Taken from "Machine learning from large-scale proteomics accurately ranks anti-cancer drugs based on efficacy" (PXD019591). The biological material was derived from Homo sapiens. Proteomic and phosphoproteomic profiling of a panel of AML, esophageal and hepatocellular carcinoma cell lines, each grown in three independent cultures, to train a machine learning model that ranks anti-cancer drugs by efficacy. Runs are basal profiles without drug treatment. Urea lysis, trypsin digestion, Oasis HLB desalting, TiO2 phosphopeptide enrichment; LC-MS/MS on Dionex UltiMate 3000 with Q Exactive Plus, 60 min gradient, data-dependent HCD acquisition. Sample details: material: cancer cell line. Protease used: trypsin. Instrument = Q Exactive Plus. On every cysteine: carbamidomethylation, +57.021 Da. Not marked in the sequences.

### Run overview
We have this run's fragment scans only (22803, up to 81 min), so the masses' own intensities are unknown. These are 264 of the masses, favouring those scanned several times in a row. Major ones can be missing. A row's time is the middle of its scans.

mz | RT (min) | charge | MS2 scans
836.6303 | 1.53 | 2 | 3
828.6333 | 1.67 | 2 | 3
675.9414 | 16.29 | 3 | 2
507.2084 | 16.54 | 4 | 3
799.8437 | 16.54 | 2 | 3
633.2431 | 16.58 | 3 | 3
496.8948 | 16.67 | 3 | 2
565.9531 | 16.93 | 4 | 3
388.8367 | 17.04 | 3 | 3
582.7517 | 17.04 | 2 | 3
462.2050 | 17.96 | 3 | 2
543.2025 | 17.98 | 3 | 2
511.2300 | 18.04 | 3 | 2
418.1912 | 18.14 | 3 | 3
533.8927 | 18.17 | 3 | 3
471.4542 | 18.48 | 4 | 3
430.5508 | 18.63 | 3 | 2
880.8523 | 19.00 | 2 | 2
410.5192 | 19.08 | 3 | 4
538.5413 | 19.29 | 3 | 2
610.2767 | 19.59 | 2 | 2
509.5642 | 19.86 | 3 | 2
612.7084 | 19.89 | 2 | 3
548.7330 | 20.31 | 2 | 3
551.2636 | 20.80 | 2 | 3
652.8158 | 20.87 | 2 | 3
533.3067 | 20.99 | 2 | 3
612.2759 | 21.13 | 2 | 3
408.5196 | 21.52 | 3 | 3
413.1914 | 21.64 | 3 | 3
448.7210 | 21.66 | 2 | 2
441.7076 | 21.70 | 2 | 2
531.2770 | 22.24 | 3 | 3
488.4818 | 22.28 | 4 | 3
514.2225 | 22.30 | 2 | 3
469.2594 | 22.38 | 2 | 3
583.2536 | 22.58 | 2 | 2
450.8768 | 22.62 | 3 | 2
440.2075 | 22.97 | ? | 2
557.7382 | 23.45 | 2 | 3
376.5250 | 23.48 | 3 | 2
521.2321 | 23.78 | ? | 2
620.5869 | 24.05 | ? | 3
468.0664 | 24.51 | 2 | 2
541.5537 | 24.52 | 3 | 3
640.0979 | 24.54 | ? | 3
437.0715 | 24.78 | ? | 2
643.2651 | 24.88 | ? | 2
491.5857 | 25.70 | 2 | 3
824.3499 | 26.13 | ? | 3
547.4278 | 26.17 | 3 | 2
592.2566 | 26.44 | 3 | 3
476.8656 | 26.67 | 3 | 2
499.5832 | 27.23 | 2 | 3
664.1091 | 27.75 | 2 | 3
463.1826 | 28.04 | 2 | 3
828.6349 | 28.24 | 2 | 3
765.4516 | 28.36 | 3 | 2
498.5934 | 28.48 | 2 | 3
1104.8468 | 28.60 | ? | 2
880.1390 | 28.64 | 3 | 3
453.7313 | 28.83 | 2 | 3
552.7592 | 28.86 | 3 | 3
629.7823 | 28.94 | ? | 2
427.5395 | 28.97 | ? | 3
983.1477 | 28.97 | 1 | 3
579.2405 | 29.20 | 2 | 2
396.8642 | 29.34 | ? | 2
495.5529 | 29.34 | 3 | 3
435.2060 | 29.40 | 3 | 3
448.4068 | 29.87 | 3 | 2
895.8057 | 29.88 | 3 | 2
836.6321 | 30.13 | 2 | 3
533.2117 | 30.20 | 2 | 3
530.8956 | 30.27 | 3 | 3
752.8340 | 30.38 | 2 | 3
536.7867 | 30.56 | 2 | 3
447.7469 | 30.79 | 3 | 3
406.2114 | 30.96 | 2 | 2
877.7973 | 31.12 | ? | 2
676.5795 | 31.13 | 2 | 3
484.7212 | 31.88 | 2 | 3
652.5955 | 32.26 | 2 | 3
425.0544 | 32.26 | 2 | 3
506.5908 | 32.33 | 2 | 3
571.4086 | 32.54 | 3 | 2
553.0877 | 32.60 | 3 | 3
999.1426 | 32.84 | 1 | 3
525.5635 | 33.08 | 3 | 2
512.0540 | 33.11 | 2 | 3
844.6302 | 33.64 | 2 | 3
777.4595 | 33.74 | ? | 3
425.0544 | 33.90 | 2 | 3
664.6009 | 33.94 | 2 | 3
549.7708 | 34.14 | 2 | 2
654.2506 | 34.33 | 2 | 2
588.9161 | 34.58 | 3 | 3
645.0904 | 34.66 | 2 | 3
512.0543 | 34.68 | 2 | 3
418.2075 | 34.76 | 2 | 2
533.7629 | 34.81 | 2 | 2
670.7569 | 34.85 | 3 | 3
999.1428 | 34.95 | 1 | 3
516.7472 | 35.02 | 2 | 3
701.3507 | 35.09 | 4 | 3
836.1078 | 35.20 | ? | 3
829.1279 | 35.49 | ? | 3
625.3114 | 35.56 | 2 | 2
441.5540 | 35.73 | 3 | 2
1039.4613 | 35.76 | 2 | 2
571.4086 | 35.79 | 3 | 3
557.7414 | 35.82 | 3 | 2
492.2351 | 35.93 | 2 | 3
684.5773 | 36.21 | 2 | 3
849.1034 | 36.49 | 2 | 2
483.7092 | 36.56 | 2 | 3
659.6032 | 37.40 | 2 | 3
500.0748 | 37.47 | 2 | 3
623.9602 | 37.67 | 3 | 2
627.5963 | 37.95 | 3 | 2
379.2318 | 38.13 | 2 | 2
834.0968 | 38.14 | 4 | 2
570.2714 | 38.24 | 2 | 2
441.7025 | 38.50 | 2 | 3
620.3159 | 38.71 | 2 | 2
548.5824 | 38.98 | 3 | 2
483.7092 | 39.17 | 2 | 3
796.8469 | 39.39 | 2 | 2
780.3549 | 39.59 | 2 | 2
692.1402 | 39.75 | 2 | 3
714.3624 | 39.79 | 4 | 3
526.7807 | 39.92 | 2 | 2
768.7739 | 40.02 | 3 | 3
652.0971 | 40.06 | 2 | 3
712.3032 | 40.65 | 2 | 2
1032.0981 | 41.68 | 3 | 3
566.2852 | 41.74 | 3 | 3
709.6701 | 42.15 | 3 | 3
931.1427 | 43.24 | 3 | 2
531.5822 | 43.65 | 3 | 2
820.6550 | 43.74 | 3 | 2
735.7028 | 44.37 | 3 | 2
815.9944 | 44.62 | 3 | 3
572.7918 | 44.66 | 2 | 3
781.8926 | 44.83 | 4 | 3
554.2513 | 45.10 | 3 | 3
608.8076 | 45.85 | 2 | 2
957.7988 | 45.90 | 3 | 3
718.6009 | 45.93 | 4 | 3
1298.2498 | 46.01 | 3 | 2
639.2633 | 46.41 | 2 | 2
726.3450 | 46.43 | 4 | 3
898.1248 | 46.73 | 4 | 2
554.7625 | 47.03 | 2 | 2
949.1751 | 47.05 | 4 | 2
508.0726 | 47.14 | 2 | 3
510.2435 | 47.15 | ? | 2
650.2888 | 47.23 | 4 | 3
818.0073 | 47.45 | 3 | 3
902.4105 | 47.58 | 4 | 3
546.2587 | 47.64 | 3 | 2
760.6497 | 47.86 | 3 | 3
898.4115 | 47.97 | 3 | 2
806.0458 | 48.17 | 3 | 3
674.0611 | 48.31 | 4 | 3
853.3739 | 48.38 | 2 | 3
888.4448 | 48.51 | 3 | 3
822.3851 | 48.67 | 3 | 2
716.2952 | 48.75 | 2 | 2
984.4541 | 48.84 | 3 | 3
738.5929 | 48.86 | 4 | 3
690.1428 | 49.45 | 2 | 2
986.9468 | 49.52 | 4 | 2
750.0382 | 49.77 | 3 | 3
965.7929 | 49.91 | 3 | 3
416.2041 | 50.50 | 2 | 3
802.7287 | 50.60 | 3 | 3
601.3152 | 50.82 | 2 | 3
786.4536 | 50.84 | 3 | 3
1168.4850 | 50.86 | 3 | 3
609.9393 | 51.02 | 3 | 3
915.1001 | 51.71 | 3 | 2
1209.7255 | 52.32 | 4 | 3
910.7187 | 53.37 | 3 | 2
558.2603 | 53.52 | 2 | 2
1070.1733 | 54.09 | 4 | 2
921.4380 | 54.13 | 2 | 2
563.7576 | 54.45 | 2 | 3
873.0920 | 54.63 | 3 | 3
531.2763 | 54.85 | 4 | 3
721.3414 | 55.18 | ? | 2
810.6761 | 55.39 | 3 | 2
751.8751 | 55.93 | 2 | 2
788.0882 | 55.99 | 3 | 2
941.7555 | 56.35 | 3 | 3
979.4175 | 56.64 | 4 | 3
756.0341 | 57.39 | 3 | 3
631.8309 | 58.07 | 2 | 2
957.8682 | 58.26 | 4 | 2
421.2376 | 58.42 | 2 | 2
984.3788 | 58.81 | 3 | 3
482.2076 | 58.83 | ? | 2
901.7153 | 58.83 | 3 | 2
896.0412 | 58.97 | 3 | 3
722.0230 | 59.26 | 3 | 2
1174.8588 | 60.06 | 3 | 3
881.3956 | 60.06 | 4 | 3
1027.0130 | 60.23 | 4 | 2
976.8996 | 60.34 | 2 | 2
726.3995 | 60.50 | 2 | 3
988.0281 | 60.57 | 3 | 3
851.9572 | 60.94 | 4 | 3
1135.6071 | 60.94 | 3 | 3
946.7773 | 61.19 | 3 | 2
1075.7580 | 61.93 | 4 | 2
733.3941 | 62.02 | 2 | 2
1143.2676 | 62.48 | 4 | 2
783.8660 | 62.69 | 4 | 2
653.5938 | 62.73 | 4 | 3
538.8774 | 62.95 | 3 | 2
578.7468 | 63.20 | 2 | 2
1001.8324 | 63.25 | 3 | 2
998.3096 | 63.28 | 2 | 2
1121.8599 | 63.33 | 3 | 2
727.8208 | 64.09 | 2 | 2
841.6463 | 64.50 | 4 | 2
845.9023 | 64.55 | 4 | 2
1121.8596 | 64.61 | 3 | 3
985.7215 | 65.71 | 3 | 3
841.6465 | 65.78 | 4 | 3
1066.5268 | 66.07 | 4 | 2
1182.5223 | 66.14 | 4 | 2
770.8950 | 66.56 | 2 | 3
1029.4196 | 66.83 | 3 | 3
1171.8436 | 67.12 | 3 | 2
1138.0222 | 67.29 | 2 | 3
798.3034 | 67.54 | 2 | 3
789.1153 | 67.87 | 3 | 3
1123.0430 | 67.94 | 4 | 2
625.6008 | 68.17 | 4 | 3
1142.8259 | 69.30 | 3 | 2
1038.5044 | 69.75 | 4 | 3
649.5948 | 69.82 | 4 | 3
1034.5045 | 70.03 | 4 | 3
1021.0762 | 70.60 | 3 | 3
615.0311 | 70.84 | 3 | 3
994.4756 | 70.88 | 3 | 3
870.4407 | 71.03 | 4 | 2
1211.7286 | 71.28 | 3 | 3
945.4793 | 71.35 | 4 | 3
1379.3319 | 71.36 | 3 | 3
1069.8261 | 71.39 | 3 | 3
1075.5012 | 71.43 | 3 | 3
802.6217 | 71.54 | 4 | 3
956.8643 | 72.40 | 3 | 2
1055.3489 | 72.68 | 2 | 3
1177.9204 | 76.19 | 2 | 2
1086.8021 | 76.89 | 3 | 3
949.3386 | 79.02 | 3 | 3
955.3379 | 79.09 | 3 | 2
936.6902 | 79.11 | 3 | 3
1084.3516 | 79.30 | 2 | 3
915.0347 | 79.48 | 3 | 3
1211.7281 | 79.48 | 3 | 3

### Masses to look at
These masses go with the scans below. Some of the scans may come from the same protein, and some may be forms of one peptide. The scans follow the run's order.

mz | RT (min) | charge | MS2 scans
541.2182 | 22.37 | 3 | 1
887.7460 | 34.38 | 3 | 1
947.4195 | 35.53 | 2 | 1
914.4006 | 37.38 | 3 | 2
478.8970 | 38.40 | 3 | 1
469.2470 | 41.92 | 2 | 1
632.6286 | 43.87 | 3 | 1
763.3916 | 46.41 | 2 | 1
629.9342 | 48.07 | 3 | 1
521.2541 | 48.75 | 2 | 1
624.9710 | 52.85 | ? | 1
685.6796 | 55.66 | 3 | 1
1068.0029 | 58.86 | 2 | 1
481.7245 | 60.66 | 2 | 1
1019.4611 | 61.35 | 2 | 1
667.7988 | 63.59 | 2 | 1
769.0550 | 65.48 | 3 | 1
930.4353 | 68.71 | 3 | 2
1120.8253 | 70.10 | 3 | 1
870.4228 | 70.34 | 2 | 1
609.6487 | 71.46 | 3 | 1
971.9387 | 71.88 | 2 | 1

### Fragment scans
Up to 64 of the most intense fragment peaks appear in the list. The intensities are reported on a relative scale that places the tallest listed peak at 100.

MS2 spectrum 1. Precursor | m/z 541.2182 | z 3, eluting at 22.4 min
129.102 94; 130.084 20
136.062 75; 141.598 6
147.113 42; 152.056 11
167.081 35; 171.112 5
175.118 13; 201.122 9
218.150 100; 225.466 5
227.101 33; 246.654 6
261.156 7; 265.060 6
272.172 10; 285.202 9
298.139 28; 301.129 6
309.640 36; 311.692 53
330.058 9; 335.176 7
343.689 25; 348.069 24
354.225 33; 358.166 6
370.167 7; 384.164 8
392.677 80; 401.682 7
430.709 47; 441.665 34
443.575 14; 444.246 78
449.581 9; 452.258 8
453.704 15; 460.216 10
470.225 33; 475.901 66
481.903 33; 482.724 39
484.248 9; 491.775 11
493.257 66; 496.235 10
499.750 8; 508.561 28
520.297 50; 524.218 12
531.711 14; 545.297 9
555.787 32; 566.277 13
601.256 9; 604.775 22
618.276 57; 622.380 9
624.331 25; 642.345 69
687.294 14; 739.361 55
Interpreted peaks:
* 129.102 = y1-H2O
* 130.084 = y1-NH3
* 147.113 = y1
* 201.122 = y2-NH3
* 218.150 = y2
* 285.202 = b2
* 298.139 = int(PEA)
* 309.640 = b5-H3PO4^2
* 354.225 = b3-H3PO4
* 358.166 = b6-H3PO4^2
* 441.665 = b7-H3PO4^2
* 444.246 = y4
* 453.704 = y8^2
* 508.561 = prec-H3PO4^3
* 545.297 = y5
* 618.276 = b5-H3PO4
* 624.331 = y6-H2O
* 642.345 = y6
Proposed peptide: KRS[+79.9663]PS[+79.9663]PS[+79.9663]PTPEAK
Match probability: 98%
Close rivals: none
Protein: SWI/SNF complex subunit SMARCC2 (SMARCC2, Q8TAQ2)

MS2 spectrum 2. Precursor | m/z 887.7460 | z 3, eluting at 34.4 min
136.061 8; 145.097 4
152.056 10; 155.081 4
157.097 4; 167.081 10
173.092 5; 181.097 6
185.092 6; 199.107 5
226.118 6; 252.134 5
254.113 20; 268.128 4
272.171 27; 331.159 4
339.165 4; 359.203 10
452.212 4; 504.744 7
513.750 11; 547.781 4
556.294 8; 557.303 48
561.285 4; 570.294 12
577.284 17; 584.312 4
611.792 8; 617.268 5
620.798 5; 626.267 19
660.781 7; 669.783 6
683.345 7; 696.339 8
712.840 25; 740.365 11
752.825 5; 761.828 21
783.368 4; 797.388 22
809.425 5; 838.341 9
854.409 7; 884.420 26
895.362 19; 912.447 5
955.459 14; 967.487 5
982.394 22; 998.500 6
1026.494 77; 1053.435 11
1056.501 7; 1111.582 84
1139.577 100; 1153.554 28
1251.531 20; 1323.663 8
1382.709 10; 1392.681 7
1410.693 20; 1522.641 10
Interpreted peaks:
* 145.097 = a2
* 155.081 = b2-H2O
* 157.097 = int(SP-CO)
* 167.081 = int(SP-H2O)
* 173.092 = b2
* 181.097 = int(PT-H2O)
* 185.092 = int(SP)
* 199.107 = int(PT)
* 226.118 = b3-H2O
* 272.171 = y2
* 331.159 = b4
* 359.203 = y3
* 504.744 = b11-H2O^2
* 513.750 = b11^2
* 557.303 = y5
* 561.285 = b12-H2O^2
* 570.294 = b12^2
* 577.284 = y13-H3PO4^2
* 584.312 = b6
* 617.268 = y13-H2O^2
* 620.798 = y14-H3PO4^2
* 626.267 = y13^2
* 660.781 = y14-H2O^2
* 669.783 = y14^2
* 683.345 = y7-H3PO4
* 712.840 = y16-H3PO4^2
* 740.365 = y8-H3PO4
* 752.825 = y16-H2O^2
* 761.828 = y16^2
* 797.388 = y9-H3PO4
* 838.341 = y8
* 884.420 = y10-H3PO4
* 895.362 = y9
* 912.447 = b10
* 955.459 = y11-H3PO4
* 982.394 = y10
* 998.500 = a11
* 1026.494 = b11
* 1053.435 = y11
* 1056.501 = y12-H3PO4
* 1111.582 = a12
* 1139.577 = b12
* 1153.554 = y13-H3PO4
* 1251.531 = y13
* 1323.663 = b14
* 1392.681 = b15-H2O
* 1410.693 = b15
* 1522.641 = y16
Proposed peptide: ATASPRPSSGNIPSSPTASGGGS[+79.9663]PTSPR
Match probability: 99%
Close rivals: none
Protein: Bridging integrator 2 (BIN2, Q9UBW5)

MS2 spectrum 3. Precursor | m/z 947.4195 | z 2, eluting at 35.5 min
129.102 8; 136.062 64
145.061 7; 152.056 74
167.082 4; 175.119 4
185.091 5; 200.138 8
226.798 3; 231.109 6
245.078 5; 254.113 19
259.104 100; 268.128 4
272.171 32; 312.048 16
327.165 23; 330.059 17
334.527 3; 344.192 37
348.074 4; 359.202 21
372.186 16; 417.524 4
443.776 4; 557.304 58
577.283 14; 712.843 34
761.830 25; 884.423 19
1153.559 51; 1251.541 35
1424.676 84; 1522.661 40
Against scan 2, the neutral mass is about 767.39 Da lighter. The peaks in common include that scan's y2, y3, y5, y13, y16 and y16^2. Moved by the same mass: that scan's b10 to 145.061 (b2 here), b11 to 259.104 (b3 here), b12 to 372.186 (b4 here).
Interpreted peaks:
* 145.061 = b2
* 167.082 = int(PS-H2O)
* 175.119 = y1
* 185.091 = int(PS)
* 231.109 = a3
* 259.104 = b3
* 272.171 = y2
* 344.192 = a4
* 359.202 = y3
* 372.186 = b4
* 557.304 = y5
* 577.283 = y13-H3PO4^2
* 712.843 = y16-H3PO4^2
* 761.830 = y16^2
* 884.423 = y10-H3PO4
* 1153.559 = y13-H3PO4
* 1251.541 = y13
* 1424.676 = y16-H3PO4
* 1522.661 = y16
Proposed peptide: SGNIPSSPTASGGGS[+79.9663]PTSPR
Match probability: 70%
Close rivals: SGNIPSSPTAS[+79.9663]GGGSPTSPR [15%]
Too few site-determining ions to place the modification firmly.
Protein: Bridging integrator 2 (BIN2, Q9UBW5)

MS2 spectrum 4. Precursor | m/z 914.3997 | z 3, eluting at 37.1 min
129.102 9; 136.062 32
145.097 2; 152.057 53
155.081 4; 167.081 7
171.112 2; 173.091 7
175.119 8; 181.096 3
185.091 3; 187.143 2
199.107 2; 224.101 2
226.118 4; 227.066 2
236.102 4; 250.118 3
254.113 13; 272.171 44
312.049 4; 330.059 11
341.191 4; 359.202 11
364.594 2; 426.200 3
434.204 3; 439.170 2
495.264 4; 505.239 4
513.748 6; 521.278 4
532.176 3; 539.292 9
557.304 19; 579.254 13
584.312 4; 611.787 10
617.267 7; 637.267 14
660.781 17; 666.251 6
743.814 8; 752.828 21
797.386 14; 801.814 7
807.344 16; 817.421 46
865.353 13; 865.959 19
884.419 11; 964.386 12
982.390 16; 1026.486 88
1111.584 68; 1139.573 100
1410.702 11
Relative to scan 2, this peptide measures about 79.96 Da heavier. The peaks in common include that scan's b11, b11^2, b12, b15, y2, y3, y5 and y10. Moved by the same mass, divided by the ion's charge: that scan's y13^2 to 666.251, y16^2 to 801.814.
Interpreted peaks:
* 145.097 = a2
* 155.081 = b2-H2O
* 167.081 = int(SP-H2O)
* 171.112 = int(PT-CO)
* 173.091 = b2
* 175.119 = y1
* 181.096 = int(PT-H2O)
* 185.091 = int(SP)
* 199.107 = int(PT)
* 226.118 = b3-H2O
* 272.171 = y2
* 341.191 = b7^2
* 359.202 = y3
* 505.239 = b11-NH3^2
* 513.748 = b11^2
* 539.292 = y5-H2O
* 557.304 = y5
* 584.312 = b6
* 617.267 = y13-H3PO4^2
* 660.781 = y14-H3PO4^2
* 666.251 = y13^2
* 752.828 = y16-H3PO4^2
* 797.386 = y9-H3PO4
* 801.814 = y16^2
* 884.419 = y10-H3PO4
* 964.386 = y10-H2O
* 982.390 = y10
* 1026.486 = b11
* 1111.584 = a12
* 1139.573 = b12
* 1410.702 = b15
Proposed peptide: ATASPRPSSGNIPSSPT[+79.9663]ASGGGS[+79.9663]PTSPR
Match probability: 50%
Close rivals: ATASPRPSSGNIPSSPT[+79.9663]ASGGGSPTS[+79.9663]PR [25%]; none of these [25%]
Too few site-determining ions to place the modification firmly.
Protein: Bridging integrator 2 (BIN2, Q9UBW5), if the peptide is right

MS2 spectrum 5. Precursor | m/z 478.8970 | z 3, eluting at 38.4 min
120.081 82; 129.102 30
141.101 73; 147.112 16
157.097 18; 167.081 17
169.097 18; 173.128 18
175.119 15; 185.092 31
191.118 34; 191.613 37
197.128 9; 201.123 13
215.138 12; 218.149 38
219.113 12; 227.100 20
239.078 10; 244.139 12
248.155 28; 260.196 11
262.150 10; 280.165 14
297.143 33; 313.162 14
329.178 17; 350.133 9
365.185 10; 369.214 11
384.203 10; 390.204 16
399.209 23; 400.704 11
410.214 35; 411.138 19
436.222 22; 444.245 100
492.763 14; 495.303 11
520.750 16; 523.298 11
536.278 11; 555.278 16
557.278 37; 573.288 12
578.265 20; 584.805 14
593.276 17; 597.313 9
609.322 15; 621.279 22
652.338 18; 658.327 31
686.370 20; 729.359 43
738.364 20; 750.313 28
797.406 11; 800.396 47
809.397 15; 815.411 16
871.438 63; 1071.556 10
Interpreted peaks:
* 169.097 = b2-H3PO4
* 175.119 = y1
* 239.078 = a2
* 244.139 = y2-H2O
* 262.150 = y2
* 365.185 = y7^2
* 369.214 = int(PSIA)
* 390.204 = y12^3
* 399.209 = y3
* 400.704 = y8^2
* 436.222 = y9^2
* 492.763 = y10^2
* 536.278 = y11^2
* 557.278 = y5
* 578.265 = b12-H2O^2
* 584.805 = y12^2
* 658.327 = y6
* 729.359 = y7
* 800.396 = y8
* 871.438 = y9
* 1071.556 = y11
Proposed peptide: S[+79.9663]VPSIAAATGTHSR
Match probability: 99%
Close rivals: none
Protein: Angiomotin-like protein 1 (AMOTL1, Q8IY63)

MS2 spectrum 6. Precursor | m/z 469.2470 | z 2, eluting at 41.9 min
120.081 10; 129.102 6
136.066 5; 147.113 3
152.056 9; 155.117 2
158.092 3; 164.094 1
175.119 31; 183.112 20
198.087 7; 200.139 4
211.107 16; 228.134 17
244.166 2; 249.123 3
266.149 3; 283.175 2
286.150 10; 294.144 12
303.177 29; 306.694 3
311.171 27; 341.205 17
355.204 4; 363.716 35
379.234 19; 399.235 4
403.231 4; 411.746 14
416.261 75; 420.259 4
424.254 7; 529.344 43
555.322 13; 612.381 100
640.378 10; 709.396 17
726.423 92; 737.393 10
Interpreted peaks:
* 158.092 = y1-NH3
* 175.119 = y1
* 200.139 = a2
* 211.107 = b2-NH3
* 228.134 = b2
* 286.150 = y2-NH3
* 303.177 = y2
* 306.694 = y5-H3PO4^2
* 311.171 = b3-H3PO4
* 363.716 = y6-H3PO4^2
* 399.235 = y3-NH3
* 416.261 = y3
* 420.259 = prec-H3PO4^2
* 424.254 = b4-H3PO4
* 529.344 = y4
* 612.381 = y5-H3PO4
* 726.423 = y6-H3PO4
Proposed peptide: LNT[+79.9663]LLQR
Match probability: 95%
Close rivals: none
Protein: Heterogeneous nuclear ribonucleoprotein U (HNRNPU, Q00839) (or a close relative)

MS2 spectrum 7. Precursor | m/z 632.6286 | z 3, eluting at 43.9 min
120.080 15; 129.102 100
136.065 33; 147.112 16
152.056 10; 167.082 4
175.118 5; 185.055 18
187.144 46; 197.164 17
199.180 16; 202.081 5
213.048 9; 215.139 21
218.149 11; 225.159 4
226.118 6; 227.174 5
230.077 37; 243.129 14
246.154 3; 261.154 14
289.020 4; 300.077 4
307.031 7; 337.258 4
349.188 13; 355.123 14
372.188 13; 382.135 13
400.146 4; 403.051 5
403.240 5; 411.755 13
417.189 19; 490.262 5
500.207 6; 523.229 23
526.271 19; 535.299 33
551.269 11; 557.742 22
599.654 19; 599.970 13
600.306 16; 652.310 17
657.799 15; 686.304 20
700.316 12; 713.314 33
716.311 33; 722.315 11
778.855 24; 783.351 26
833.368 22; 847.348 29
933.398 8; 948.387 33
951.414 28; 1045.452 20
Interpreted peaks:
* 120.080 = imm F
* 129.102 = y1-H2O
* 147.112 = y1
* 225.159 = b2-NH3
* 261.154 = y2
* 337.258 = b3-H2O
* 372.188 = y3-NH3
* 417.189 = y6^2
* 523.229 = y8^2
* 526.271 = y4
* 557.742 = y9-H3PO4^2
* 599.970 = prec-H3PO4^3
* 600.306 = prec-H3PO4^3 13C
* 657.799 = y11-H3PO4^2
* 686.304 = y5
* 722.315 = y12-H3PO4^2
* 778.855 = y13-H3PO4^2
* 833.368 = y6
* 948.387 = y7
* 1045.452 = y8
Proposed peptide: KLIESLS[+79.9663]PDFCHQNK
Match probability: 95%
Close rivals: none
Protein: WD repeat and coiled-coil-containing protein (WDCP, Q9H6R7)

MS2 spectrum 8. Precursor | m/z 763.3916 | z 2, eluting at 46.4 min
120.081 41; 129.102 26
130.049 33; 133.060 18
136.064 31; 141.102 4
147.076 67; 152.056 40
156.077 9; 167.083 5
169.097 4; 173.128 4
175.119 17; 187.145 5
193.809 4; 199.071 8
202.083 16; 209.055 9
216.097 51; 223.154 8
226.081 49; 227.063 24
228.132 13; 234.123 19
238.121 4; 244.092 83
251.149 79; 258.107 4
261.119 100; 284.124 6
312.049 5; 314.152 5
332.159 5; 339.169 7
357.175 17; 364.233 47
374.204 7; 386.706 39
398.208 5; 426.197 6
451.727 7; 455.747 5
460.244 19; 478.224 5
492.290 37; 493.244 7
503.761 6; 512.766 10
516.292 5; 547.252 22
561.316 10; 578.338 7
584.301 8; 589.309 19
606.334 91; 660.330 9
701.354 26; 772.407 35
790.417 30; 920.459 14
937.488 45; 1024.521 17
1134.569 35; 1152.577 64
Interpreted peaks:
* 120.081 = imm F
* 130.049 = y1-NH3
* 147.076 = y1
* 216.097 = int(SQ)
* 223.154 = a2
* 228.132 = int(IN)
* 244.092 = y2-NH3
* 251.149 = b2
* 261.119 = y2
* 314.152 = int(PSF-H2O)
* 332.159 = int(PSF)
* 357.175 = y3-NH3
* 364.233 = b3
* 374.204 = y3
* 386.706 = b7-H2O^2
* 460.244 = b8-H2O^2
* 492.290 = b4
* 503.761 = b9-H2O^2
* 512.766 = b9^2
* 547.252 = int(PSFSQ)
* 578.338 = a5
* 589.309 = b5-NH3
* 606.334 = b5
* 660.330 = int(PSFSQI)
* 772.407 = b7-H2O
* 790.417 = b7
* 937.488 = b8
* 1024.521 = b9
* 1134.569 = b10-H2O
* 1152.577 = b10
Proposed peptide: LHIQNPSFSQINQ
Match probability: 99%
Close rivals: none
Protein: Tubulin gamma-2 chain (TUBG2, Q9NRH3) (or a close relative)

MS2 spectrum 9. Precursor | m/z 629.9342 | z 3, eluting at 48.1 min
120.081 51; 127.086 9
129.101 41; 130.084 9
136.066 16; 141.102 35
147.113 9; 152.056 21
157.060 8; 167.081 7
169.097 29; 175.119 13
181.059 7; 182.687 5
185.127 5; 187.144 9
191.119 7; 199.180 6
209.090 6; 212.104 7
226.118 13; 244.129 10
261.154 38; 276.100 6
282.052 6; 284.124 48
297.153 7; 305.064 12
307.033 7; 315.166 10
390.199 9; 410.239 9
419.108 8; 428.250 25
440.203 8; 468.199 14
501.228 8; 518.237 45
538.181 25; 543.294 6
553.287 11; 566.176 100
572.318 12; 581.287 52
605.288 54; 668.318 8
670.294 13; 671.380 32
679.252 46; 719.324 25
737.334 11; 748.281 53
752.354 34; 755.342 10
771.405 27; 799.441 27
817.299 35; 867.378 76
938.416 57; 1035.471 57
Interpreted peaks:
* 120.081 = imm F
* 129.101 = y1-H2O
* 130.084 = y1-NH3
* 141.102 = int(PA-CO)
* 147.113 = y1
* 169.097 = int(PA)
* 244.129 = y2-NH3
* 261.154 = y2
* 284.124 = int(PAD)
* 305.064 = b2
* 390.199 = y3
* 419.108 = b4
* 468.199 = b5-H3PO4
* 501.228 = y4-NH3
* 518.237 = y9^2
* 538.181 = a5
* 566.176 = b5
* 581.287 = b6-H3PO4
* 605.288 = y5
* 668.318 = b7-H3PO4
* 679.252 = b6
* 748.281 = b7-H2O
* 752.354 = y6
* 755.342 = b8-H3PO4
* 867.378 = y7
* 938.416 = y8
* 1035.471 = y9
Proposed peptide: HS[+79.9663]GGFLSSPADFSQENK
Match probability: 99%
Close rivals: none
Protein: Lysine-specific demethylase 3B (KDM3B, Q7LBC6)

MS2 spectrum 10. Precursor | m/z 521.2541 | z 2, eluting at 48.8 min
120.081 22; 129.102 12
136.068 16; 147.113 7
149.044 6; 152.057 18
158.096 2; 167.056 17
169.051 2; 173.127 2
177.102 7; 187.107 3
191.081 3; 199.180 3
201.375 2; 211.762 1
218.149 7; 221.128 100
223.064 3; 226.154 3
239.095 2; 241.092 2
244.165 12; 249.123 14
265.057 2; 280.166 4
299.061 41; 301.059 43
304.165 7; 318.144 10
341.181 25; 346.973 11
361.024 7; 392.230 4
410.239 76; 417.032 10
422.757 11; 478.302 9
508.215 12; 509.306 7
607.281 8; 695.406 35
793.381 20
Interpreted peaks:
* 120.081 = imm F
* 129.102 = y1-H2O
* 147.113 = y1
* 187.107 = int(SV)
* 221.128 = a2
* 226.154 = y2-H2O
* 244.165 = y2
* 249.123 = b2
* 265.057 = int(PS[+79.9663])
* 318.144 = b3-H2O
* 410.239 = y4-H3PO4
* 508.215 = y4
* 509.306 = y5-H3PO4
* 607.281 = y5
* 695.406 = y7-H3PO4
* 793.381 = y7
Proposed peptide: TFSVVPS[+79.9663]PK
Match probability: 99%
Close rivals: none
Protein: Tubulin beta chain (TUBB, P07437) (or a close relative)

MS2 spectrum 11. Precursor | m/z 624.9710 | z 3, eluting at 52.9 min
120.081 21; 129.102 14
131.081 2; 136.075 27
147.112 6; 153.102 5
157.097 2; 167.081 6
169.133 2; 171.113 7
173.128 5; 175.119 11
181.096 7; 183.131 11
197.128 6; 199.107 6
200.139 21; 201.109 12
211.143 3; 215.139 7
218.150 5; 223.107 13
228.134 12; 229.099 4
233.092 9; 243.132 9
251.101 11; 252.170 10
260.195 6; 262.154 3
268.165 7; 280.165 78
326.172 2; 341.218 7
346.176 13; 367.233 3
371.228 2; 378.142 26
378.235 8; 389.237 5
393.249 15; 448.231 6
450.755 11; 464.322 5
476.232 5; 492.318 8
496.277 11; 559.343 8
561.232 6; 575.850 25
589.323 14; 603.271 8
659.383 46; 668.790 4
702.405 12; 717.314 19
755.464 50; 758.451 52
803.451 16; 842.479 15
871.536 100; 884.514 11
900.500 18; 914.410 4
Interpreted peaks:
* 120.081 = imm F
* 129.102 = y1-H2O
* 147.112 = y1
* 200.139 = y2-H2O
* 218.150 = y2
* 450.755 = y8^2
* 476.232 = y4
* 589.323 = y5
* 702.405 = y6
* 803.451 = y7
* 900.500 = y8
Proposed peptide: VSKNSET[+79.9663]FPTILEEAK
Match probability: 55%
Close rivals: VSKNS[+79.9663]ETFPTILEEAK [25%]; VS[+79.9663]KNSETFPTILEEAK [10%]
Too few site-determining ions to place the modification firmly.
Protein: Protein diaphanous homolog 1 (DIAPH1, O60610)

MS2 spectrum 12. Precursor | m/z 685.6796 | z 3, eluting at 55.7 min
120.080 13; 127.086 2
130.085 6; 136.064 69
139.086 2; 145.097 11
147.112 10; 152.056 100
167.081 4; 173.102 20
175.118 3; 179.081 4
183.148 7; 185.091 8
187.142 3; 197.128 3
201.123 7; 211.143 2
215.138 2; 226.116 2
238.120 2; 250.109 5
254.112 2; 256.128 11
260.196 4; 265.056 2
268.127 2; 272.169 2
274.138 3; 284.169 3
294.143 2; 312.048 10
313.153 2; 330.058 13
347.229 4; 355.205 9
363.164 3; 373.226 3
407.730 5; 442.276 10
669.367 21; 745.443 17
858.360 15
Interpreted peaks:
* 130.085 = y1-NH3
* 145.097 = a2
* 147.112 = y1
* 256.128 = b3-H2O
* 260.196 = y2
* 274.138 = b3
* 347.229 = y3
* 373.226 = y7^2
* 745.443 = y7
Proposed peptide: TATVSSPLTSPTS[+79.9663]PSTLSLK
Match probability: 40%
Close rivals: TATVSSPLTS[+79.9663]PTSPSTLSLK [25%]; TATVSS[+79.9663]PLTSPTSPSTLSLK [15%]; TATVSSPLT[+79.9663]SPTSPSTLSLK [5%]; none of these [15%]
Too few site-determining ions to place the modification firmly.
Protein: Bridging integrator 2 (BIN2, Q9UBW5), if the peptide is right

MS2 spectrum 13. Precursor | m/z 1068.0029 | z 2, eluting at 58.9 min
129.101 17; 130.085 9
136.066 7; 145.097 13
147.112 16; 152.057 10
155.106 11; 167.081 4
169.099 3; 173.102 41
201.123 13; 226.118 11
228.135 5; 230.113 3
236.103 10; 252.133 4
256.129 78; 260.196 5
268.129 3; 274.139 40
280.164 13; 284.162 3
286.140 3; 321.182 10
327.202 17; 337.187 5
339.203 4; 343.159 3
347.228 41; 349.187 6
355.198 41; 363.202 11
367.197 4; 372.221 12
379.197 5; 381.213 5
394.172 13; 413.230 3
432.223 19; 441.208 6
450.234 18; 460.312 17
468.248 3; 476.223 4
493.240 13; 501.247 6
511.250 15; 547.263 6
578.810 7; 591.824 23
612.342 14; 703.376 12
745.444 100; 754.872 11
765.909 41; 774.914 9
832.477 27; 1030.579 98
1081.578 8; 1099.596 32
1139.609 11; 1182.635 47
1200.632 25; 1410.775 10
Interpreted peaks:
* 129.101 = y1-H2O
* 130.085 = y1-NH3
* 145.097 = a2
* 147.112 = y1
* 201.123 = int(TV)
* 256.129 = b3-H2O
* 260.196 = y2
* 268.129 = int(PTS-H2O)
* 274.139 = b3
* 286.140 = int(PTS)
* 347.228 = y3
* 355.198 = b4-H2O
* 460.312 = y4
* 745.444 = y7
* 832.477 = y8
* 1030.579 = y10
* 1099.596 = y11-H3PO4
* 1410.775 = y14-H3PO4
Proposed peptide: TATVSS[+79.9663]PLTS[+79.9663]PTSPSTLSLK
Match probability: 55%
Close rivals: TATVS[+79.9663]SPLTS[+79.9663]PTSPSTLSLK [40%]
Too few site-determining ions to place the modification firmly.
Protein: Bridging integrator 2 (BIN2, Q9UBW5)

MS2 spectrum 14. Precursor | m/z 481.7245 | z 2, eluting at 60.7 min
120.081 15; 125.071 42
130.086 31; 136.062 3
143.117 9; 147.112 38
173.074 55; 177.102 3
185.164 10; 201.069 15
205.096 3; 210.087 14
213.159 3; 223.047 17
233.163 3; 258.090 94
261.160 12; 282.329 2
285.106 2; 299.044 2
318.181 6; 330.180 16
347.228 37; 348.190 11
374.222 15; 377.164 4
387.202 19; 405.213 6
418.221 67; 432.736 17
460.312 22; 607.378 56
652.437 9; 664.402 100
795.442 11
Interpreted peaks:
* 120.081 = imm F
* 130.086 = y1-NH3
* 147.112 = y1
* 177.102 = int(GF-CO)
* 201.069 = b2-H3PO4
* 205.096 = int(GF)
* 233.163 = int(FL-CO)
* 258.090 = b3-H3PO4
* 261.160 = int(FL)
* 299.044 = b2
* 318.181 = int(GFL)
* 330.180 = int(FLS-H2O)
* 347.228 = y3
* 348.190 = int(FLS)
* 405.213 = int(GFLS)
* 432.736 = prec-H3PO4^2
* 460.312 = y4
* 607.378 = y5
* 664.402 = y6
* 795.442 = y7
Proposed peptide: S[+79.9663]MGFLSIK
Match probability: 99%
Close rivals: none
Protein: Tyrosine-protein phosphatase non-receptor type 13 (PTPN13, Q12923)

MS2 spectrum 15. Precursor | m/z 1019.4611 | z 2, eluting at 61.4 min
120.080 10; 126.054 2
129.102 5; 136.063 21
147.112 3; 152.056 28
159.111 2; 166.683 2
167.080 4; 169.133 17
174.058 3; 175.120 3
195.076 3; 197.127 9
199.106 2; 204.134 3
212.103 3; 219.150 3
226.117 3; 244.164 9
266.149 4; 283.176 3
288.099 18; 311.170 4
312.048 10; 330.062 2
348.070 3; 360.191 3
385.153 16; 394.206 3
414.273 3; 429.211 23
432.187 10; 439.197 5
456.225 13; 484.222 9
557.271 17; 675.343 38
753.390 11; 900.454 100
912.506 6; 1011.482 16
Interpreted peaks:
* 129.102 = y1-H2O
* 147.112 = y1
* 169.133 = int(PV-CO)
* 174.058 = b1
* 197.127 = int(PV)
* 212.103 = int(NP)
* 226.117 = int(QP)
* 244.164 = y2
* 288.099 = b2
* 311.170 = int(NPV)
* 360.191 = int(PVY)
* 385.153 = b3
* 432.187 = int(PYGN)
* 456.225 = a4
* 484.222 = b4
* 675.343 = y6
* 900.454 = y9
* 1011.482 = y10-NH3
Proposed peptide: [+42.0106]-MNPVYS[+79.9663]PVQPGAPYGNPK
Match probability: 85%
Close rivals: none of these [15%]
Protein: Protein FAM168A (FAM168A, Q92567)

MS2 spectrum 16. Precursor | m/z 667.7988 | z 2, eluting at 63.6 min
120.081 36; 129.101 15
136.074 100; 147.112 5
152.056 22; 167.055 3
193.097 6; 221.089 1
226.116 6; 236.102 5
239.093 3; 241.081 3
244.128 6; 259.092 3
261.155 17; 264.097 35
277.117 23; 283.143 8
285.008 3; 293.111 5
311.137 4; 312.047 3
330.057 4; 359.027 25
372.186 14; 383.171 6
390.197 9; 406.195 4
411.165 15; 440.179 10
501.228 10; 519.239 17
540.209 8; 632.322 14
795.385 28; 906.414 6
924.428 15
Interpreted peaks:
* 120.081 = imm F
* 129.101 = y1-H2O
* 136.074 = imm Y
* 147.112 = y1
* 236.102 = a2
* 241.081 = int(EE-H2O)
* 244.128 = y2-NH3
* 259.092 = int(EE)
* 261.155 = y2
* 264.097 = b2
* 277.117 = int(FE)
* 283.143 = int(YF-CO)
* 293.111 = int(EY)
* 311.137 = int(YF)
* 372.186 = y3-H2O
* 383.171 = a3
* 390.197 = y3
* 406.195 = int(EYI)
* 411.165 = b3
* 440.179 = int(YFE)
* 501.228 = y4-H2O
* 519.239 = y4
* 540.209 = b4
* 632.322 = y5
* 795.385 = y6
* 906.414 = y7-H2O
* 924.428 = y7
Proposed peptide: [+43.0058]-GYFEYIEENK
Match probability: 90%
Close rivals: none
Protein: Heterogeneous nuclear ribonucleoprotein U (HNRNPU, Q00839)

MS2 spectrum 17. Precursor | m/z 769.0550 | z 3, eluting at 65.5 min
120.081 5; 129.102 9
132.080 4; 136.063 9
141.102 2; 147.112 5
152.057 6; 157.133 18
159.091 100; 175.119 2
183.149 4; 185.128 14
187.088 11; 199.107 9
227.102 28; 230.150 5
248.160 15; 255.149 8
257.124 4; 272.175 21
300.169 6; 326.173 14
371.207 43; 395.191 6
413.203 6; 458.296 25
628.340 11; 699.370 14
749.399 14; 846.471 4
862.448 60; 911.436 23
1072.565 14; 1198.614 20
Interpreted peaks:
* 129.102 = y1-H2O
* 147.112 = y1
* 157.133 = a2
* 159.091 = imm W
* 185.128 = b2
* 199.107 = int(PE-CO)
* 227.102 = int(PE)
* 230.150 = y2-H2O
* 248.160 = y2
* 272.175 = int(LW-CO)
* 300.169 = int(LW)
* 371.207 = b3
* 413.203 = int(PEVS)
* 458.296 = y4
* 749.399 = y14-H3PO4^2
* 846.471 = y7
* 862.448 = y16-H3PO4^2
* 911.436 = y16^2
* 1072.565 = y9
* 1198.614 = y11-H3PO4
Proposed peptide: ALWIPEVSIGS[+79.9663]PEKMEPITK
Match probability: 90%
Close rivals: ALWIPEVS[+79.9663]IGSPEKMEPITK [10%]
Too few site-determining ions to place the modification firmly.
Protein: Protein Jade-1 (JADE1, Q6IE81)

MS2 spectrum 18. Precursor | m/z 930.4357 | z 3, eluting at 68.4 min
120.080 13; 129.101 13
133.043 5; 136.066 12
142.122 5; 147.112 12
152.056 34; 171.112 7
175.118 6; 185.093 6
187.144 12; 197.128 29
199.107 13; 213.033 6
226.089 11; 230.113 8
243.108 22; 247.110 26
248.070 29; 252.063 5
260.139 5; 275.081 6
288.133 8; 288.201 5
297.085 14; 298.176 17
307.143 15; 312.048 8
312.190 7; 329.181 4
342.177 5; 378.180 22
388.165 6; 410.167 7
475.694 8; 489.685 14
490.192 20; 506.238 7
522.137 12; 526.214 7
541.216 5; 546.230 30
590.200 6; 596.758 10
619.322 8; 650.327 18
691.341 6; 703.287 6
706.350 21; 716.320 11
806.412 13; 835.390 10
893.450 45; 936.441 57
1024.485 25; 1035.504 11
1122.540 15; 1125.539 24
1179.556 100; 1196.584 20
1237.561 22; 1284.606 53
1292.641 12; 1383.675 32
Interpreted peaks:
* 133.043 = imm C(cam)
* 175.118 = y1
* 197.128 = b2-H3PO4
* 288.201 = y2
* 298.176 = b3-H3PO4
* 650.327 = y5
* 806.412 = y7
* 893.450 = y8
* 1024.485 = y9
* 1122.540 = b22-H3PO4^2
* 1125.539 = y10
* 1179.556 = y11-NH3
* 1196.584 = y11
Proposed peptide: LT[+79.9663]TPTYGDLN[+0.9840]HLVSATMSGVTTCLR
Match probability: 45%
Close rivals: LTTPTYGDLNHLVS[+79.9663]ATMSGVTTCLR at M+1 [20%]; LTTPTY[+79.9663]GDLNHLVSATMSGVTTCLR at M+1 [10%]; LT[+79.9663]TPTYGDLNHLVSATMSGVTTCLR at M+1 [5%]; none of these [20%]
Protein: Tubulin beta chain (TUBB, P07437) (or a close relative), if the peptide is right

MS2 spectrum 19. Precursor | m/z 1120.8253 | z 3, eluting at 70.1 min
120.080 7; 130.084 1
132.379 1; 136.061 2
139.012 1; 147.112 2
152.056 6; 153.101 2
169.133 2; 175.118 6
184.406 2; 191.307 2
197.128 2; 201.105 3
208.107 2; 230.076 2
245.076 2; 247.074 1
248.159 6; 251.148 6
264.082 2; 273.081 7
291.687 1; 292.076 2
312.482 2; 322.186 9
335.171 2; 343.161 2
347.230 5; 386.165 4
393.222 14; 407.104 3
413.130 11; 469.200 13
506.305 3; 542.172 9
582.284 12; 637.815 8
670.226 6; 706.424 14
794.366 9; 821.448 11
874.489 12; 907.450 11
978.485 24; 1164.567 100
Interpreted peaks:
* 120.080 = imm F
* 169.133 = int(PV-CO)
* 175.118 = y1
* 197.128 = int(PV)
* 245.076 = int(DE)
* 247.074 = int(MD)
* 251.148 = b2
* 264.082 = int(CM-CO)
* 292.076 = int(CM)
* 322.186 = b3
* 393.222 = y3
* 407.104 = int(CMD)
* 506.305 = y4
* 637.815 = y11-H2O^2
* 706.424 = y6
* 794.366 = b7
* 821.448 = y7
* 907.450 = b8
* 978.485 = b9
* 1164.567 = y10
Proposed peptide: LHAVDEELASS[+79.9663]PVCMDSFQPMDDSLIAFR
Match probability: 50%
Close rivals: LHAVDEELASSPVCMDS[+79.9663]FQPMDDSLIAFR [25%]; LHAVDEELAS[+79.9663]SPVCMDSFQPMDDSLIAFR [10%]
Too few site-determining ions to place the modification firmly.
Protein: GON-4-like protein (GON4L, Q3T8J9)

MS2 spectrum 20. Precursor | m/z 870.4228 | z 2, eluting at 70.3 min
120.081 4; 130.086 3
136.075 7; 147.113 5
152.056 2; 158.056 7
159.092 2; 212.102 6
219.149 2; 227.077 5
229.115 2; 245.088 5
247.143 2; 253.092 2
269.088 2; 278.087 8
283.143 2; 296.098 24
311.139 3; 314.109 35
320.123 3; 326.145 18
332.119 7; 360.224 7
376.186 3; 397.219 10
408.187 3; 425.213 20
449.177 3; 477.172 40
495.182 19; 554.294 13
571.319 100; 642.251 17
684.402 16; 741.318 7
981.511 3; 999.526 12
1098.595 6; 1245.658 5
Interpreted peaks:
* 120.081 = imm F
* 130.086 = y1-NH3
* 136.075 = imm Y
* 147.113 = y1
* 158.056 = b1
* 159.092 = imm W
* 212.102 = int(PN)
* 219.149 = int(FV-CO)
* 227.077 = b2-H2O
* 245.088 = b2
* 247.143 = int(FV)
* 283.143 = int(YF-CO)
* 311.139 = int(YF)
* 314.109 = b3-H2O
* 326.145 = int(PNN)
* 332.119 = b3
* 360.224 = y3
* 376.186 = int(FVE)
* 425.213 = int(PNNV)
* 477.172 = b4-H2O
* 495.182 = b4
* 554.294 = y5-NH3
* 571.319 = y5
* 642.251 = b5
* 684.402 = y6
* 741.318 = b6
* 981.511 = y8-H2O
* 999.526 = y8
* 1098.595 = y9
* 1245.658 = y10
Proposed peptide: [+43.0058]-NSSYFVEWIPNNVK
Match probability: 90%
Close rivals: none
Protein: Tubulin beta chain (TUBB, P07437) (or a close relative)

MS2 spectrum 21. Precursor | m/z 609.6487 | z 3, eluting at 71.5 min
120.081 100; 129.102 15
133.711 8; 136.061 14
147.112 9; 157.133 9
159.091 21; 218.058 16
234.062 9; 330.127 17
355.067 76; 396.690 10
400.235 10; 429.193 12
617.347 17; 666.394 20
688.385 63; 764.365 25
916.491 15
Interpreted peaks:
* 120.081 = imm F
* 129.102 = y1-H2O
* 147.112 = y1
* 330.127 = int(AEE)
* 429.193 = int(DIAE)
* 617.347 = y5
* 666.394 = b7-H3PO4
* 688.385 = y6
* 764.365 = b7
* 916.491 = y8
Proposed peptide: KLS[+79.9663]GLNAFDIAEELVK
Match probability: 90%
Close rivals: none
Protein: Methyl-CpG-binding domain protein 3 (MBD3, O95983)

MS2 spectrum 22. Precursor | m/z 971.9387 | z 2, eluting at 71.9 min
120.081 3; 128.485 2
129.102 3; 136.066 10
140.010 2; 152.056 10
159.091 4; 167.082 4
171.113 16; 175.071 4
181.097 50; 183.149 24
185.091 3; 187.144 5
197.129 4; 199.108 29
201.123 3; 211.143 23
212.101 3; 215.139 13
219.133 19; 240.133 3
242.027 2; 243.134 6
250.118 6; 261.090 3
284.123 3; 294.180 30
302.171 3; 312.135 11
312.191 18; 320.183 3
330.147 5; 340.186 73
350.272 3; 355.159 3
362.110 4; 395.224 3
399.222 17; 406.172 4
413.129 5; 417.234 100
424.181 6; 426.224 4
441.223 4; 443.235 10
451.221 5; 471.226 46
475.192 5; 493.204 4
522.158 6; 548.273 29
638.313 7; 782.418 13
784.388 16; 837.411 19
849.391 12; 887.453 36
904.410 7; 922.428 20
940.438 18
Interpreted peaks:
* 175.071 = b2
* 201.123 = y2-H2O
* 219.133 = y2
* 294.180 = int(PTL-H2O)
* 302.171 = y3-H2O
* 312.135 = int(MPT-H2O)
* 312.191 = int(PTL)
* 320.183 = y3
* 330.147 = int(MPT)
* 340.186 = int(PIE)
* 399.222 = y4-H2O
* 417.234 = y4
* 471.226 = int(PIEM)
* 522.158 = b5-H2O
* 548.273 = y5
* 887.453 = y8
Proposed peptide: SSS[+79.9663]PTSSLTQPIEMPTLS
Match probability: 35%
Close rivals: SSSPTSSLT[+79.9663]QPIEMPTLS [30%]; SSSPTSS[+79.9663]LTQPIEMPTLS [10%]; SSSPT[+79.9663]SSLTQPIEMPTLS [5%]; none of these [20%]
Too few site-determining ions to place the modification firmly.
Protein: Lysine-specific demethylase 3B (KDM3B, Q7LBC6), if the peptide is right

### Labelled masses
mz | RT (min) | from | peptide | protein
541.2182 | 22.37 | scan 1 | KRS[+79.9663]PS[+79.9663]PS[+79.9663]PTPEAK | SMARCC2
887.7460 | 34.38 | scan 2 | ATASPRPSSGNIPSSPTASGGGS[+79.9663]PTSPR | BIN2
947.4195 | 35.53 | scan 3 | SGNIPSSPTASGGGS[+79.9663]PTSPR (site uncertain) | BIN2
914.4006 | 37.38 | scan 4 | ATASPRPSSGNIPSSPT[+79.9663]ASGGGS[+79.9663]PTSPR (uncertain) | BIN2, if the peptide is right
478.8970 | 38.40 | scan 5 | S[+79.9663]VPSIAAATGTHSR | AMOTL1
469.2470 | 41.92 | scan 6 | LNT[+79.9663]LLQR | HNRNPU (or a close relative)
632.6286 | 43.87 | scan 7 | KLIESLS[+79.9663]PDFCHQNK | WDCP
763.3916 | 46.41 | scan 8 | LHIQNPSFSQINQ | TUBG2 (or a close relative)
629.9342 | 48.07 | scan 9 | HS[+79.9663]GGFLSSPADFSQENK | KDM3B
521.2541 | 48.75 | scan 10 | TFSVVPS[+79.9663]PK | TUBB (or a close relative)
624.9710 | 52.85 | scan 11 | VSKNSET[+79.9663]FPTILEEAK (site uncertain) | DIAPH1
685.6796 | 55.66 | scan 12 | TATVSSPLTSPTS[+79.9663]PSTLSLK (only a guess) | BIN2, if the peptide is right
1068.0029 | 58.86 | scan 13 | TATVSS[+79.9663]PLTS[+79.9663]PTSPSTLSLK (site uncertain) | BIN2
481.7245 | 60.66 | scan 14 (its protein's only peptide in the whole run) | S[+79.9663]MGFLSIK | PTPN13 (rests on one peptide)
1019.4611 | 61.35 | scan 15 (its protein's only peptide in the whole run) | [+42.0106]-MNPVYS[+79.9663]PVQPGAPYGNPK | FAM168A (rests on one peptide)
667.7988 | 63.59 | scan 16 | [+43.0058]-GYFEYIEENK | HNRNPU
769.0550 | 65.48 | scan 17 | ALWIPEVSIGS[+79.9663]PEKMEPITK (site uncertain) | JADE1
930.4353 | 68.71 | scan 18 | LT[+79.9663]TPTYGDLN[+0.9840]HLVSATMSGVTTCLR (only a guess) | TUBB (or a close relative), if the peptide is right
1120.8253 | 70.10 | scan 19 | LHAVDEELASS[+79.9663]PVCMDSFQPMDDSLIAFR (site uncertain) | GON4L
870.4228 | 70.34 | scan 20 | [+43.0058]-NSSYFVEWIPNNVK | TUBB (or a close relative)
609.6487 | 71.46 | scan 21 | KLS[+79.9663]GLNAFDIAEELVK | MBD3
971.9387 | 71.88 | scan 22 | SSS[+79.9663]PTSSLTQPIEMPTLS (only a guess) | KDM3B, if the peptide is right

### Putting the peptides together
- Scans 2, 3 and 13: 3 peptides of Bridging integrator 2 (BIN2, Q9UBW5). These scans cover residues 268-287 and 422-449 of its 565 residues. Scans 4 and 12 may belong here too.
- Scans 6 and 16: 2 peptides of Heterogeneous nuclear ribonucleoprotein U (HNRNPU, Q00839). These scans cover residues 256-265 and 552-558 of its 825 residues. 1 of the peptides could also come from a close relative.
- Scans 10 and 20: 2 peptides of Tubulin beta chain (TUBB, P07437). These scans cover residues 166-174 and 337-350 of its 444 residues. Each could also come from a close relative. Scan 18 may belong here too.